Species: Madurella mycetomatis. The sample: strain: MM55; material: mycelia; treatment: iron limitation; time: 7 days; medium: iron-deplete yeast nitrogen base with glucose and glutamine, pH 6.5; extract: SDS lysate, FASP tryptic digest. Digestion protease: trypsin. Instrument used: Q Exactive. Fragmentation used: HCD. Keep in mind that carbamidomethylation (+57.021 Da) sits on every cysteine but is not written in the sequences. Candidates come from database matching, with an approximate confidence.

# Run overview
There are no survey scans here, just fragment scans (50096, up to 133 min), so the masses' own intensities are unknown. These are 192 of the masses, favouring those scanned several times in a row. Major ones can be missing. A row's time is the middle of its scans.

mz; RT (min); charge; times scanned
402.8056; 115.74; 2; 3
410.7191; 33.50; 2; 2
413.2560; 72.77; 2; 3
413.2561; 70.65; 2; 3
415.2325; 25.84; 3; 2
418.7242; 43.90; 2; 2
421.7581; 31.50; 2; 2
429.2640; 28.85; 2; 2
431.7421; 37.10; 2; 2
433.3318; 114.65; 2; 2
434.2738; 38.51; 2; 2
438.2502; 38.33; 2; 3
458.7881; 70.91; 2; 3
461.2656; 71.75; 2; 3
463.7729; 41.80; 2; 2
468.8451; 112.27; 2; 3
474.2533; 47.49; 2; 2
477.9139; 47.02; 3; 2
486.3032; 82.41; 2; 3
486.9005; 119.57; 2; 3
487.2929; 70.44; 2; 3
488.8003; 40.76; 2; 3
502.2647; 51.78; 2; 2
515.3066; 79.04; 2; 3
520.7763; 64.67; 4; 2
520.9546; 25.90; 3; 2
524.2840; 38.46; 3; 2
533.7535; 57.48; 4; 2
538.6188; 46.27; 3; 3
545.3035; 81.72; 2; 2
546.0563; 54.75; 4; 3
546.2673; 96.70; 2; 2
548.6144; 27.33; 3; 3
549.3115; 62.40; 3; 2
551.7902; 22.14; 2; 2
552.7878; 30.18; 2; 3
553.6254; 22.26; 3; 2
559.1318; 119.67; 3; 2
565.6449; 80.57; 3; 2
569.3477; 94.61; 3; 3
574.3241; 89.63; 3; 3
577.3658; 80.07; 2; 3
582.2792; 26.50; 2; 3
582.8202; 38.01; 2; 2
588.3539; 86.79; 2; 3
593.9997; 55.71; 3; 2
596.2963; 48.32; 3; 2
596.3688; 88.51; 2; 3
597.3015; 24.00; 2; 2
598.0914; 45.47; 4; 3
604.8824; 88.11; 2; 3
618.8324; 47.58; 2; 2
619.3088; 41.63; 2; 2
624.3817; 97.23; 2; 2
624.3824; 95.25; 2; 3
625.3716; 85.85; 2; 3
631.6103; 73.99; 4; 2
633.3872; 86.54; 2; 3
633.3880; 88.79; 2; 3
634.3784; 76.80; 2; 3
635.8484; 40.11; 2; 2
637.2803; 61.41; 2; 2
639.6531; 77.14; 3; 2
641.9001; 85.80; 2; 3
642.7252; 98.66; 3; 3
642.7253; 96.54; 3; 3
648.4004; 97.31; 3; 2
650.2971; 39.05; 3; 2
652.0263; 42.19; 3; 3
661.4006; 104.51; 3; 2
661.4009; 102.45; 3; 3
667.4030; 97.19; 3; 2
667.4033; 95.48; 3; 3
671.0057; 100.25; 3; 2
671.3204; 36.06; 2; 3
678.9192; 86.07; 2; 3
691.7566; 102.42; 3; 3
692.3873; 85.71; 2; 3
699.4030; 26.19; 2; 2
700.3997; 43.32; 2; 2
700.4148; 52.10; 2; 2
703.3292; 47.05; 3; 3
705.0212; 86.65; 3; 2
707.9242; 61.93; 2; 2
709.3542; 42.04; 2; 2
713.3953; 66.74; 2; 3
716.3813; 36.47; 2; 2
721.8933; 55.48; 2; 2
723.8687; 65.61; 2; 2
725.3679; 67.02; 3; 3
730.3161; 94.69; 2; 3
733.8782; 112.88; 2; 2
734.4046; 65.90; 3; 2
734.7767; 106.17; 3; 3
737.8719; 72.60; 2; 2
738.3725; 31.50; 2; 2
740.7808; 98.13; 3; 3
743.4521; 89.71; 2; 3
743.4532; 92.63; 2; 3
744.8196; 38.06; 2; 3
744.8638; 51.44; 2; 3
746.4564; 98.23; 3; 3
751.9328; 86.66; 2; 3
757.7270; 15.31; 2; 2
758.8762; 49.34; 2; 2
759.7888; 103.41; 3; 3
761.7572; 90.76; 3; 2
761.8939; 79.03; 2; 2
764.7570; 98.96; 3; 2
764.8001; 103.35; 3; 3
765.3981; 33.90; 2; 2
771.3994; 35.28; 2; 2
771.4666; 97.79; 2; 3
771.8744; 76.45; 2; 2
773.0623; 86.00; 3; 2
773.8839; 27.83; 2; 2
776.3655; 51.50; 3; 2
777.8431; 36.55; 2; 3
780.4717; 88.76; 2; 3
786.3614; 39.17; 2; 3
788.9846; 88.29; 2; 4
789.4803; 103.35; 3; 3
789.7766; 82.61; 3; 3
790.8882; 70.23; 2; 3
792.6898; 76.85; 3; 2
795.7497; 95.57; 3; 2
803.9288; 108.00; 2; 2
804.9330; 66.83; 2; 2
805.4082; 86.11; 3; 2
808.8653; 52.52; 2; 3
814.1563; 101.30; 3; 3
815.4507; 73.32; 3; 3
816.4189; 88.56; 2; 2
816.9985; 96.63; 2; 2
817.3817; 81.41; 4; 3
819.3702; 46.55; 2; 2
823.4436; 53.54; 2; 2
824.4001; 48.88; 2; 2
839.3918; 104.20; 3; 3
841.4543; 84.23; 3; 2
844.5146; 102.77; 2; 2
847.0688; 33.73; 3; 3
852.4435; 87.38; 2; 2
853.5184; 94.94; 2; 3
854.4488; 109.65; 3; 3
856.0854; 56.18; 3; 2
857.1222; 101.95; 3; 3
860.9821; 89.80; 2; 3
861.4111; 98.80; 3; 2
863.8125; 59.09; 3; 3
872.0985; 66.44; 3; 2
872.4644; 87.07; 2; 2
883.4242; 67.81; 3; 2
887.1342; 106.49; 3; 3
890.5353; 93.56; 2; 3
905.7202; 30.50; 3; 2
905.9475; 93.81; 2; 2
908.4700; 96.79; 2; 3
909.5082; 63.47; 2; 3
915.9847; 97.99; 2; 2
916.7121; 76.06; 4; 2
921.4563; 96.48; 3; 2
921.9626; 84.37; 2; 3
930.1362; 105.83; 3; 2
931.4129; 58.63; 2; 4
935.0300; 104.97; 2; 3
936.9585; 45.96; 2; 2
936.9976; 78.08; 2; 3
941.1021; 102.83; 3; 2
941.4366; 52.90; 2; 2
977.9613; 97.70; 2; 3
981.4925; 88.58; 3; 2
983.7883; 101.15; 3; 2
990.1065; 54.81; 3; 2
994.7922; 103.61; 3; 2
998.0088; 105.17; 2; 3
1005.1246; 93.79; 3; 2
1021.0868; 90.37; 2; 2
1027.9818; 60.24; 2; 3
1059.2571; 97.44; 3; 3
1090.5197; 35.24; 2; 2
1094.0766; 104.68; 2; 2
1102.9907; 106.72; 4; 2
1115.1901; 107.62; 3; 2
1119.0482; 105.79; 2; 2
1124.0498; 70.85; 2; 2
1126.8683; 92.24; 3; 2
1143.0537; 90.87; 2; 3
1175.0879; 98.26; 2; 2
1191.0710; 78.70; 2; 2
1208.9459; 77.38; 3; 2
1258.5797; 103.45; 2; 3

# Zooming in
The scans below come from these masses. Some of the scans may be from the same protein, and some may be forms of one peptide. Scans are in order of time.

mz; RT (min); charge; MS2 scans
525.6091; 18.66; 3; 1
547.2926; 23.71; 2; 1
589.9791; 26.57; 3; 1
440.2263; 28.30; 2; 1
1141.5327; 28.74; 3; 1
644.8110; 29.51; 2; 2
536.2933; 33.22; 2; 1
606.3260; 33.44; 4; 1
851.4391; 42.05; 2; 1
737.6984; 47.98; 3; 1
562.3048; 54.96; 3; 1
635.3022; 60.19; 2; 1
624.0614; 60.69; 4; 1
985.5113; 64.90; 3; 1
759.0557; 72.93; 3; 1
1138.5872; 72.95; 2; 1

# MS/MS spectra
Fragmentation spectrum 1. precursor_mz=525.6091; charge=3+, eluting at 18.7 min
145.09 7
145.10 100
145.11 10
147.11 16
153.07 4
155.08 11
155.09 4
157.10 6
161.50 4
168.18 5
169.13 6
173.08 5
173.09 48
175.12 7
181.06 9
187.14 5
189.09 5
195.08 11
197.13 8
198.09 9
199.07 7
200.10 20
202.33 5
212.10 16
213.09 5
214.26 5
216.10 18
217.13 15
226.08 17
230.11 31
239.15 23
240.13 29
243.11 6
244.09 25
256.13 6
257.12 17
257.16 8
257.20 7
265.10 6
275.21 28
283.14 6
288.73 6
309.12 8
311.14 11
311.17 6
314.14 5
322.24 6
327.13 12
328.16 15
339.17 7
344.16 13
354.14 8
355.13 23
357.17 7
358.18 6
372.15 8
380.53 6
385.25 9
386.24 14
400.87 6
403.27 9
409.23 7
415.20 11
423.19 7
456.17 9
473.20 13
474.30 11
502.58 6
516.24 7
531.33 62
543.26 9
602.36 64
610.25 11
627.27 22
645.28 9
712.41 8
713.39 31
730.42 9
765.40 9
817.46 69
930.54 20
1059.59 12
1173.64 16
Candidate: TATQNELSQAGAQKK
Confidence: 99%
Protein: EH domain-containing and endocytosis protein 1 (MMYC01_202296, A0A175W8G0)
Assigned peaks:
y1 147.11
y2 275.21
y3 403.27
y4 474.30
y5 531.33
y6 602.36
y7 730.42
y8 817.46
y8^2+ 409.23
y9 930.54
y11 1173.64
b2 173.09
b5 516.24
b6 645.28
y2-H2O 257.20
y3-H2O 385.25
y3-NH3 386.24
y7-NH3 713.39
b2-H2O 155.08
b3-H2O 256.13
b6-H2O 627.27
a2 145.10
internal SQ-H2O 198.09
internal QA 200.10
internal TQ-H2O 212.10
internal SQ 216.10
internal NE-H2O 226.08
internal TQ 230.11
internal QN 243.11
internal NE 244.09
internal QAG 257.12
internal QK 257.16
internal QAGA 328.16
internal TQN 344.16
internal QNE-H2O 354.14
internal QNE 372.15
internal ATQN 415.20

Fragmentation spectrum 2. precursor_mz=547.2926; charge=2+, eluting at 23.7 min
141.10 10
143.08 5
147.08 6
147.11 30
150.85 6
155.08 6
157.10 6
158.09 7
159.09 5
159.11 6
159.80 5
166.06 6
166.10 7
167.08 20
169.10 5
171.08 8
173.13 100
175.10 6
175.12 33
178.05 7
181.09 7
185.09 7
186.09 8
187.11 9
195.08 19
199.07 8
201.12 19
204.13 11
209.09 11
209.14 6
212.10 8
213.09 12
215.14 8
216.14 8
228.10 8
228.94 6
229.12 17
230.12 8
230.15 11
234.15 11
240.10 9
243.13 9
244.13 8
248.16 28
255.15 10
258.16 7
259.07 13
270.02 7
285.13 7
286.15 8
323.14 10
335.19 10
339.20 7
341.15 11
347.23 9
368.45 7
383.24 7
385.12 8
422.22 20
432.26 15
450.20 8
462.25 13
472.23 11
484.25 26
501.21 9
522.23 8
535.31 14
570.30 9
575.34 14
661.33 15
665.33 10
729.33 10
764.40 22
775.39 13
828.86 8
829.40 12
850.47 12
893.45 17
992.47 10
Candidate: SLETQLSTSK
Confidence: 95%
Protein: EH domain-containing and endocytosis protein 1 (MMYC01_202296, A0A175W8G0)
Assigned peaks:
y1 147.11
y2 234.15
y3 335.19
y4 422.22
y5 535.31
y8 893.45
b2 201.12
y2-H2O 216.14
a2 173.13

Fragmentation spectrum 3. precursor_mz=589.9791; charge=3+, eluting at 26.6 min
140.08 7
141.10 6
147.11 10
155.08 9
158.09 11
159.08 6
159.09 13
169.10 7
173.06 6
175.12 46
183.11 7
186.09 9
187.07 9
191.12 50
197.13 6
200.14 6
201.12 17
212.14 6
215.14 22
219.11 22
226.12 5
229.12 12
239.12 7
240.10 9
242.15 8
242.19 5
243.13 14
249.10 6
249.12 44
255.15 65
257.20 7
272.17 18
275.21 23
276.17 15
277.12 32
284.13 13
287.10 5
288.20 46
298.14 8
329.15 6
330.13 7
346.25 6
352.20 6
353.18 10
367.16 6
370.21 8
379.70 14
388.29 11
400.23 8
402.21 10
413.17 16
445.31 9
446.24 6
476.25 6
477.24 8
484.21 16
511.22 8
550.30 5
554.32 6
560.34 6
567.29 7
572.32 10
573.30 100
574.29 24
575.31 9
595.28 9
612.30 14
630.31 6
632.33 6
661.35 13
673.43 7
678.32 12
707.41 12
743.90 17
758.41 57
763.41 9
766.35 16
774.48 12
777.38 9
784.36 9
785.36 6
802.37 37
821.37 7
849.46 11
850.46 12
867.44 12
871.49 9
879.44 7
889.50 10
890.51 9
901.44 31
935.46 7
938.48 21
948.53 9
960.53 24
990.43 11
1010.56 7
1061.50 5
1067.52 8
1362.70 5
Candidate: QQLQNGN[+0.9840]LLPGEEAKK
Confidence: 60%
Alternatives: QQLQN[+0.9840]GNLLPGEEAKK (prob. 30%)
Protein: EH domain-containing and endocytosis protein 1 (MMYC01_202296, A0A175W8G0)
Assigned peaks (top candidate):
y1 147.11
y2 275.21
y3 346.25
y6 661.35
y7 758.41
y7^2+ 379.70
y8 871.49
y10^2+ 550.30
b3 370.21
b7 784.36
y2-H2O 257.20
b2-H2O 239.12
b2-NH3 240.10
b3-H2O 352.20
b3-NH3 353.18
b5-NH3 595.28
b7-H2O 766.35
b8-H2O 879.44

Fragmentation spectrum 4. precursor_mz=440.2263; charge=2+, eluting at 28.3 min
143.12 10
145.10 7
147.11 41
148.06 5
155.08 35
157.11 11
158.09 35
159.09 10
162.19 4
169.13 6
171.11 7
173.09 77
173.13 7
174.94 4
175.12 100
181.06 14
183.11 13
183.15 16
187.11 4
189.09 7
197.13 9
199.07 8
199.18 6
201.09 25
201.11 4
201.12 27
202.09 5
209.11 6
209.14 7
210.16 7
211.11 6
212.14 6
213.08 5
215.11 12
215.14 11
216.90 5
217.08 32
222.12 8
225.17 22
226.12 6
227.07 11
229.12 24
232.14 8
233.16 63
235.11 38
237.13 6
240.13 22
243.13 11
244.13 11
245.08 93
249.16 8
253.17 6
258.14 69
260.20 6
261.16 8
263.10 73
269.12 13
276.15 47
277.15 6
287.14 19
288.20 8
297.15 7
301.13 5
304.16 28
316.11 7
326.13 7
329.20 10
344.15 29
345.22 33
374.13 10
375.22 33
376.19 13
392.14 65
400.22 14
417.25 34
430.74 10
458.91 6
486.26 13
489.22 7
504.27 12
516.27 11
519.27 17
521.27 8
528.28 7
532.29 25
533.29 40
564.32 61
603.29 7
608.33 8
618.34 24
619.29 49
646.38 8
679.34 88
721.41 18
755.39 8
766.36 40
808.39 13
Candidate: LFDELDK
Confidence: 60%
Protein: EH domain-containing and endocytosis protein 1 (MMYC01_202296, A0A175W8G0), if the peptide is right
Assigned peaks:
y1 147.11
y3 375.22
y4 504.27
y5 619.29
y6 766.36
b2 261.16
b3 376.19
y2-H2O 244.13
y4-H2O 486.26
a2 233.16

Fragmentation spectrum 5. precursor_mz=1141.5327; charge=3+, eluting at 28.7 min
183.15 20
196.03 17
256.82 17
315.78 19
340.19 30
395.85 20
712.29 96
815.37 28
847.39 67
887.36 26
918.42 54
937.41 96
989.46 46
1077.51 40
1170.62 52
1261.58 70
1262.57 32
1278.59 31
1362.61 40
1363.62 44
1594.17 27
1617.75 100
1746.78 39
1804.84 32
Candidate: TETNHEPQPGSVTSPIEPSATGQSAASGSGSEAPR picked at isotope +1
Confidence: 90%
Protein: EH domain-containing and endocytosis protein 1 (MMYC01_202296, A0A175W8G0)
Assigned peaks:
y9 847.39
y10 918.42
y11 989.46
y14 1261.58
y15 1362.61
y18 1617.75
y19 1746.78
b6 712.29
b8 937.41
b17 1804.84
internal PIE 340.19
y15 13C 1363.62

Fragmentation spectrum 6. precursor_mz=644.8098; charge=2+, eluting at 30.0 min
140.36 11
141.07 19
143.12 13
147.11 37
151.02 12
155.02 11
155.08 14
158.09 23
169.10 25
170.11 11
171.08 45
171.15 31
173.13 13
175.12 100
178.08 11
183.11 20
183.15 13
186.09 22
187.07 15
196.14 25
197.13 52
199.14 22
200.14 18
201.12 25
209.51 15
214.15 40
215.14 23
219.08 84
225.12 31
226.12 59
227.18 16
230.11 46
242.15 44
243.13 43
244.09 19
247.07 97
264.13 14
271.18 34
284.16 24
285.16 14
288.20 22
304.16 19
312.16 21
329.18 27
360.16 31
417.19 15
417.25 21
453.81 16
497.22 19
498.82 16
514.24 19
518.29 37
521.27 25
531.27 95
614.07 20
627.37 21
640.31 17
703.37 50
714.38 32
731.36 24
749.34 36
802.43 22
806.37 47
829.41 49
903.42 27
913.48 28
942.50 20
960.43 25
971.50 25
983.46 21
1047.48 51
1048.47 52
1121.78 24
Candidate: QLSGPGSMPQMR
Confidence: 99%
Protein: EH domain-containing and endocytosis protein 1 (MMYC01_202296, A0A175W8G0)
Assigned peaks:
y1 175.12
y4 531.27
y6 749.34
y7 806.37
y8 903.42
y9 960.43
y10 1047.48
b2 242.15
b3 329.18
b10 983.46
y1-NH3 158.09
y3-NH3 417.19
y4-NH3 514.24
b2-NH3 225.12
b3-NH3 312.16
a2 214.15
y10 13C 1048.47

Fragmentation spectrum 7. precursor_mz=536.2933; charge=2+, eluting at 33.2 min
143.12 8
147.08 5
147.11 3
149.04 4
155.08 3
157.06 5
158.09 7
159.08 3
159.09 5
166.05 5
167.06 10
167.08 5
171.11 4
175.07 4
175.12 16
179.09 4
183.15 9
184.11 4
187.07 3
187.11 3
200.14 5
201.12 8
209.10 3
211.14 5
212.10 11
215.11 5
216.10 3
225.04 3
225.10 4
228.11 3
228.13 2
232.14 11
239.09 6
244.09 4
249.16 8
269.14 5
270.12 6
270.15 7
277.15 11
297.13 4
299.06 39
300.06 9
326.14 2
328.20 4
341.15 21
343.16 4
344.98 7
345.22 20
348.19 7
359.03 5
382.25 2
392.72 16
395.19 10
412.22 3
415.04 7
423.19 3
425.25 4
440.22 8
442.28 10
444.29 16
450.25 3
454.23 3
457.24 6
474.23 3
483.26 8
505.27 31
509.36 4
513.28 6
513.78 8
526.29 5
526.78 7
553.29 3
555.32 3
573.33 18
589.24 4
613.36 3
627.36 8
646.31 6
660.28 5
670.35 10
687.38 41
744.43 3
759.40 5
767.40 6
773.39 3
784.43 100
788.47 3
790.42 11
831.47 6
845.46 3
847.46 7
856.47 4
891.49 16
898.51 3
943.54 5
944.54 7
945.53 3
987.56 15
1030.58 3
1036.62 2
Candidate: SSLPNEVLGR
Confidence: 99%
Protein: EH domain-containing and endocytosis protein 1 (MMYC01_202296, A0A175W8G0)
Assigned peaks:
y1 175.12
y2 232.14
y3 345.22
y4 444.29
y5 573.33
y6 687.38
y7 784.43
y7^2+ 392.72
b2 175.07
y1-NH3 158.09
y2-NH3 215.11
y3-NH3 328.20
y5-H2O 555.32
y6-NH3 670.35
y7-NH3 767.40
b2-H2O 157.06
b3-H2O 270.15
a2 147.08
internal PNE 341.15
internal NEV 343.16
internal SLPN 412.22
internal PNEV 440.22
internal LPNE 454.23
internal PNEVL 553.29

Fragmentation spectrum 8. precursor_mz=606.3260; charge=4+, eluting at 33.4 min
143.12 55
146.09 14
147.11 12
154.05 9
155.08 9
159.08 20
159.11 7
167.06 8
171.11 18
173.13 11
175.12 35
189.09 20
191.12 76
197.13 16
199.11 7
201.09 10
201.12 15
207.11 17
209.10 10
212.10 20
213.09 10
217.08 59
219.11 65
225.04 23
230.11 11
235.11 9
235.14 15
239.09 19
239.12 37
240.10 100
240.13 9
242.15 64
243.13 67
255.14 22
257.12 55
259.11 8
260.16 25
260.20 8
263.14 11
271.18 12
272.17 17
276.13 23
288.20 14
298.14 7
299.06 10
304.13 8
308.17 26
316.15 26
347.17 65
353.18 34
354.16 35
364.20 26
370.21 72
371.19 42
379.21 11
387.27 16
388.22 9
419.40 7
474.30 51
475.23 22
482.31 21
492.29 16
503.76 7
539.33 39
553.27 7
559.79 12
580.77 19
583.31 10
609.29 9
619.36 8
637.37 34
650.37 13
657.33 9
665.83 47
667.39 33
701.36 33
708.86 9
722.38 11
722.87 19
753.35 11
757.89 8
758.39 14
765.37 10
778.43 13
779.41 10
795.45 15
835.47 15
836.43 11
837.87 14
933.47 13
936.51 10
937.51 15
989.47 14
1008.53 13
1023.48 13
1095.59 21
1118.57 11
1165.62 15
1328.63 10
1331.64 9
Candidate: IGHAQAGREPTPDLALQQGPLPR
Confidence: 99%
Protein: EH domain-containing and endocytosis protein 1 (MMYC01_202296, A0A175W8G0)
Assigned peaks:
y1 175.12
y2 272.17
y4 482.31
y5 539.33
y6 667.39
y7 795.45
b2 171.11
b3 308.17
b4 379.21
b11 1118.57
b11^2+ 559.79
b13^2+ 665.83
b14^2+ 722.38
b15^2+ 757.89
y2-NH3 255.14
y7-NH3 778.43
a2 143.12
b15^2+ 13C 758.39

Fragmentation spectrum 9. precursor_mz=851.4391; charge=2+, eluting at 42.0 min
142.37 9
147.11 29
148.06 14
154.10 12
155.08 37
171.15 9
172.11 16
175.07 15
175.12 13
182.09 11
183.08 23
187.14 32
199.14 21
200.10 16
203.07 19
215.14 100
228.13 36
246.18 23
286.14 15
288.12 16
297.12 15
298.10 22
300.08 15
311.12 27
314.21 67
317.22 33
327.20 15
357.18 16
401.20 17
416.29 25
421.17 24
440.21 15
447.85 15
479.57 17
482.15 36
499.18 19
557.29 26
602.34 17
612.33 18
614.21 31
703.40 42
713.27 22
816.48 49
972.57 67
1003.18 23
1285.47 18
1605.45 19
Candidate: QADSDNVGVITGEVAVK
Confidence: 99%
Protein: EH domain-containing and endocytosis protein 1 (MMYC01_202296, A0A175W8G0)
Assigned peaks:
y1 147.11
y2 246.18
y3 317.22
y4 416.29
y7 703.40
y8 816.48
y10 972.57
b2 200.10
b2-H2O 182.09
b2-NH3 183.08
b3-H2O 297.12
b3-NH3 298.10
b5-H2O 499.18
b6-NH3 614.21
b7-NH3 713.27
a2 172.11
internal GEV 286.14
internal TGE 288.12
internal VIT 314.21
internal GEVA 357.18
internal ITGE 401.20

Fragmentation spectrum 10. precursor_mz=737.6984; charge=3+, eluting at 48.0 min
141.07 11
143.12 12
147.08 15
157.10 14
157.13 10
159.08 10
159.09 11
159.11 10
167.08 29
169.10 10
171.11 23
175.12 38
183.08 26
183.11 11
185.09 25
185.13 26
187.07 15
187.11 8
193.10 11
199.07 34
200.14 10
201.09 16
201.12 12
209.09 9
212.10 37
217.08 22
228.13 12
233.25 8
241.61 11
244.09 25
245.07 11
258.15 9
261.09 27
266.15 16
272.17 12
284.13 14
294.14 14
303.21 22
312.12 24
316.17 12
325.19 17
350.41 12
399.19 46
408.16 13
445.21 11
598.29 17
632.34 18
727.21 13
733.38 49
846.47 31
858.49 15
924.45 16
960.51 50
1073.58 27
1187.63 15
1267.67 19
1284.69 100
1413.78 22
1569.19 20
Candidate: [+42.0106]-ASEPSVDAGAPNLNLTAEEKR
Confidence: 99%
Protein: EH domain-containing and endocytosis protein 1 (MMYC01_202296, A0A175W8G0)
Assigned peaks:
y1 175.12
y2 303.21
y5 632.34
y6 733.38
y7 846.47
y8 960.51
y10 1187.63
y11 1284.69
b2 201.09
y11-NH3 1267.67
b2-H2O 183.08
b3-H2O 312.12
internal DAG 244.09
internal PNL 325.19
internal PSVD 399.19

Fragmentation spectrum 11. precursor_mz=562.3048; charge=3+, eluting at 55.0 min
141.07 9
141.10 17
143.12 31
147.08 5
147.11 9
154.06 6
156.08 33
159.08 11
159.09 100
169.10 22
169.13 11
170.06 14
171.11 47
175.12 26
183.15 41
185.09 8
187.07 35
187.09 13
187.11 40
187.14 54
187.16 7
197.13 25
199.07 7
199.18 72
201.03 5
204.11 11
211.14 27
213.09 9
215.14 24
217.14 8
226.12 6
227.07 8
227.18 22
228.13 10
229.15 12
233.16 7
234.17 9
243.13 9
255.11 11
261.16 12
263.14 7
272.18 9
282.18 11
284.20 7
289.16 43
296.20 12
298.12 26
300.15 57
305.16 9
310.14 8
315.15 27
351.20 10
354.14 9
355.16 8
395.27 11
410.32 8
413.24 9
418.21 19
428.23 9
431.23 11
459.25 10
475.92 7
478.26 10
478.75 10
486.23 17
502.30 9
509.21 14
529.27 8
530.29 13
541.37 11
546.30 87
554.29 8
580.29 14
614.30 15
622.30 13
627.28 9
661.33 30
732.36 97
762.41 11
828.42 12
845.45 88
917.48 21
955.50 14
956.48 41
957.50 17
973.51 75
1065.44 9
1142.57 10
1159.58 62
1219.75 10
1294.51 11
Candidate: ILGEIWQIADKENR
Confidence: 99%
Protein: EH domain-containing and endocytosis protein 1 (MMYC01_202296, A0A175W8G0)
Assigned peaks:
y1 175.12
y2 289.16
y3 418.21
y4 546.30
y5 661.33
y6 732.36
y7 845.45
y8 973.51
y9 1159.58
y9^2+ 580.29
b2 227.18
b3 284.20
b4 413.24
y4-NH3 529.27
y7-NH3 828.42
y8-H2O 955.50
y8-NH3 956.48
y8-H2O^2+ 478.26
a2 199.18
internal LG-CO 143.12
internal GE-CO 159.08
internal LG 171.11
internal GE 187.07
internal EI-CO 215.14
internal EI 243.13
internal LGE 300.15
internal WQ 315.15
internal IWQ 428.23
internal GEIW 486.23
imm(W) 159.09

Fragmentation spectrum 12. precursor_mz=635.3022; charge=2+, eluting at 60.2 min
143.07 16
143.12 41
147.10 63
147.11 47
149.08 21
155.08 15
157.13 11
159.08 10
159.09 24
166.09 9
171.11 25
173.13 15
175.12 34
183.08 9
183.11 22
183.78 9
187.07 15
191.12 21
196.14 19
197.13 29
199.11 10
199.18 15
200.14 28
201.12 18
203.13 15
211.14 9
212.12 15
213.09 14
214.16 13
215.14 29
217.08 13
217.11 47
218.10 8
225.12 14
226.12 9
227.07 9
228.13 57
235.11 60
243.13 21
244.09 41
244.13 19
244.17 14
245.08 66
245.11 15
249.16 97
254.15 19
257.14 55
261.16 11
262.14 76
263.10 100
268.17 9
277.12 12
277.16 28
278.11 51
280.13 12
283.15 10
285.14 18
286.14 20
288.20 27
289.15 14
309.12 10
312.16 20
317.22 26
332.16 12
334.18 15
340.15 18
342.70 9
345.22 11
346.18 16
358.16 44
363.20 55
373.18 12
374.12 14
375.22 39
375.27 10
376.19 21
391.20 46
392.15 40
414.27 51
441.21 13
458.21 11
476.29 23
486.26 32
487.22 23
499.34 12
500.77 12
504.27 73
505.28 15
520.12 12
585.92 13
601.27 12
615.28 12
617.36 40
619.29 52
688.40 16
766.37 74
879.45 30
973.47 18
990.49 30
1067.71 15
Candidate: FDQLFDELDK
Confidence: 99%
Protein: EH domain-containing and endocytosis protein 1 (MMYC01_202296, A0A175W8G0)
Assigned peaks:
y1 147.11
y2 262.14
y3 375.22
y4 504.27
y5 619.29
y6 766.37
y7 879.45
b2 263.10
y2-H2O 244.13
y2-NH3 245.11
y4-H2O 486.26
y8-NH3 990.49
b4-NH3 487.22
a2 235.11
internal DEL-H2O 340.15
internal DEL 358.16
internal LFD 376.19
internal FDE 392.15

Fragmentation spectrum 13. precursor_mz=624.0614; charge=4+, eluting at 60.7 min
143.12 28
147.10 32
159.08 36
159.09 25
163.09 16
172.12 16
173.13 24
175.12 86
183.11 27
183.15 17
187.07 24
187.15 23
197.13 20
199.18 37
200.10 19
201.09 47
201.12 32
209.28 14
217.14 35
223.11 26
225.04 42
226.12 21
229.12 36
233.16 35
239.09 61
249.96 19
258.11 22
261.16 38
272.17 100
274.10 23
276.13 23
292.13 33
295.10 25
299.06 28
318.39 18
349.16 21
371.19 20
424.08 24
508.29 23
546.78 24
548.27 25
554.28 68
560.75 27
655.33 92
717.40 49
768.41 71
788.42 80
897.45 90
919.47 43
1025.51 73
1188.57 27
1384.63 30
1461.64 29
Candidate: KLQAEFAMIDASYQELTNQHR
Confidence: 99%
Protein: EH domain-containing and endocytosis protein 1 (MMYC01_202296, A0A175W8G0)
Assigned peaks:
y1 175.12
y4 554.28
y5 655.33
y6 768.41
y7 897.45
y8 1025.51
y9 1188.57
y12 1461.64
b6 717.40
b7 788.42
b8 919.47
internal DAS 274.10
internal QEL 371.19

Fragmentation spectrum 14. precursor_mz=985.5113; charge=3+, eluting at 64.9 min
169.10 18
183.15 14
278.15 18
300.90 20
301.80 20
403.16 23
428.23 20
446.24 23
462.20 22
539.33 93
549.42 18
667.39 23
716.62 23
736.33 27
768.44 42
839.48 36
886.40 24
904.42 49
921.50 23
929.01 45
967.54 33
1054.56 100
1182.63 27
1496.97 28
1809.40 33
Candidate: FDGFTPAPAPPPPPPTALQSQATGAPGPIR picked at isotope +1
Confidence: 90%
Protein: EH domain-containing and endocytosis protein 1 (MMYC01_202296, A0A175W8G0)
Assigned peaks:
y5 539.33
y7 667.39
y8 768.44
y9 839.48
y10 967.54
y11 1054.56
y12 1182.63
b7 736.33
b9 904.42
b9-H2O 886.40
internal PA 169.10

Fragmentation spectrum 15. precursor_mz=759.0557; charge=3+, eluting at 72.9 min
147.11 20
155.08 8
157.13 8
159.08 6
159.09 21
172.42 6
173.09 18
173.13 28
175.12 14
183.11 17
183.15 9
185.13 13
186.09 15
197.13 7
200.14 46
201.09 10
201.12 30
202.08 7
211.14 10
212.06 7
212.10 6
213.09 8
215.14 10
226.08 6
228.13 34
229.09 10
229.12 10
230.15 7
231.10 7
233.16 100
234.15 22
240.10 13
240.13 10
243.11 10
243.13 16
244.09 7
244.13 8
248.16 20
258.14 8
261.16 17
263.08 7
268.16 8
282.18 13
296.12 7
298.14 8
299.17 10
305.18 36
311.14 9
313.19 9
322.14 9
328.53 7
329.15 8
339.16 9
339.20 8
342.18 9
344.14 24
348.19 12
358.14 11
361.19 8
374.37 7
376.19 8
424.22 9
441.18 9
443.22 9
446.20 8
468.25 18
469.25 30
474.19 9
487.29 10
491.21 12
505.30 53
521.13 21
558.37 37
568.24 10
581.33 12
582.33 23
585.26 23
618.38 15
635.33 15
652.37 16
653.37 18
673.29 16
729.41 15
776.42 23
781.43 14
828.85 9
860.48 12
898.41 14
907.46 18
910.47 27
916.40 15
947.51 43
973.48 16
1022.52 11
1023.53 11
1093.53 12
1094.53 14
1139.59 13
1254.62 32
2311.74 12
Candidate: NLNNETTELANLSNQIGSLTK picked at isotope +1
Confidence: 85%
Alternatives: NLNNETTELAN[+0.9840]LSNQIGSLTK (prob. 15%)
Either deamidation, or the instrument picked a heavier isotope.
Protein: EH domain-containing and endocytosis protein 1 (MMYC01_202296, A0A175W8G0)
Assigned peaks (top candidate):
y1 147.11
y2 248.16
y5 505.30
y6 618.38
y8 860.48
y9 947.51
b2 228.13
b3 342.18
b5 585.26
b8 916.40
y2-H2O 230.15
y5-H2O 487.29
y7-NH3 729.41
b5-NH3 568.24
a2 200.14
internal IGS-H2O 240.13
internal IGS 258.14
internal LAN 299.17
internal NNE 358.14
internal LSNQ 443.22

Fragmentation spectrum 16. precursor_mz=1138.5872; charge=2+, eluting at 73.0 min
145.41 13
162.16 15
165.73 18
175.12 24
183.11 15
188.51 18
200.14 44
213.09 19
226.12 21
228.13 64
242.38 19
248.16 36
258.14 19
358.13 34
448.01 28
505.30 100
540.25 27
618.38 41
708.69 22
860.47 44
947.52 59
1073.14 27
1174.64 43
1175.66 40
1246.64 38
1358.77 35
Candidate: NLNNETTELANLSNQIGSLTK picked at isotope +2
Confidence: 90%
Protein: EH domain-containing and endocytosis protein 1 (MMYC01_202296, A0A175W8G0)
Assigned peaks:
y2 248.16
y5 505.30
y6 618.38
y8 860.47
y9 947.52
y11 1174.64
y13 1358.77
b2 228.13
a2 200.14
internal IGS 258.14
internal NNE 358.13

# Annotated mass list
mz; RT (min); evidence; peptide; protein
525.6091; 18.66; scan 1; TATQNELSQAGAQKK; EH domain-containing and endocytosis protein 1 (A0A175W8G0)
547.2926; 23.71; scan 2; SLETQLSTSK; EH domain-containing and endocytosis protein 1 (A0A175W8G0)
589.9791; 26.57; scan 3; QQLQNGN[+0.9840]LLPGEEAKK (uncertain); EH domain-containing and endocytosis protein 1 (A0A175W8G0)
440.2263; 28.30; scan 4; LFDELDK (uncertain); EH domain-containing and endocytosis protein 1 (A0A175W8G0), if the peptide is right
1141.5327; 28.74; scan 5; TETNHEPQPGSVTSPIEPSATGQSAASGSGSEAPR picked at isotope +1; EH domain-containing and endocytosis protein 1 (A0A175W8G0)
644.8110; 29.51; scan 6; QLSGPGSMPQMR; EH domain-containing and endocytosis protein 1 (A0A175W8G0)
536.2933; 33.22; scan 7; SSLPNEVLGR; EH domain-containing and endocytosis protein 1 (A0A175W8G0)
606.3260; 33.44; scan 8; IGHAQAGREPTPDLALQQGPLPR; EH domain-containing and endocytosis protein 1 (A0A175W8G0)
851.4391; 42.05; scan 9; QADSDNVGVITGEVAVK; EH domain-containing and endocytosis protein 1 (A0A175W8G0)
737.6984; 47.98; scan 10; [+42.0106]-ASEPSVDAGAPNLNLTAEEKR; EH domain-containing and endocytosis protein 1 (A0A175W8G0)
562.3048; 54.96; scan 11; ILGEIWQIADKENR; EH domain-containing and endocytosis protein 1 (A0A175W8G0)
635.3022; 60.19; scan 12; FDQLFDELDK; EH domain-containing and endocytosis protein 1 (A0A175W8G0)
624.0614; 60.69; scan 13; KLQAEFAMIDASYQELTNQHR; EH domain-containing and endocytosis protein 1 (A0A175W8G0)
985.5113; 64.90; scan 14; FDGFTPAPAPPPPPPTALQSQATGAPGPIR picked at isotope +1; EH domain-containing and endocytosis protein 1 (A0A175W8G0)
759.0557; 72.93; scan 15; NLNNETTELANLSNQIGSLTK picked at isotope +1; EH domain-containing and endocytosis protein 1 (A0A175W8G0)
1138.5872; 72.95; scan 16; NLNNETTELANLSNQIGSLTK picked at isotope +2; EH domain-containing and endocytosis protein 1 (A0A175W8G0)

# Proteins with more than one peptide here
- Scans 1, 2, 3, 5, 6, 7, 8, 9, 10, 11, 12, 13, 14, 15 and 16: 14 peptides of EH domain-containing and endocytosis protein 1 (MMYC01_202296, A0A175W8G0). These scans cover residues 2-22, 30-46, 57-70, 85-137, 156-171, 176-185, 262-273, 301-310, 517-537, 547-561, 583-592, 597-617 and 836-870 of its 1288 residues. Scan 4 may belong here too.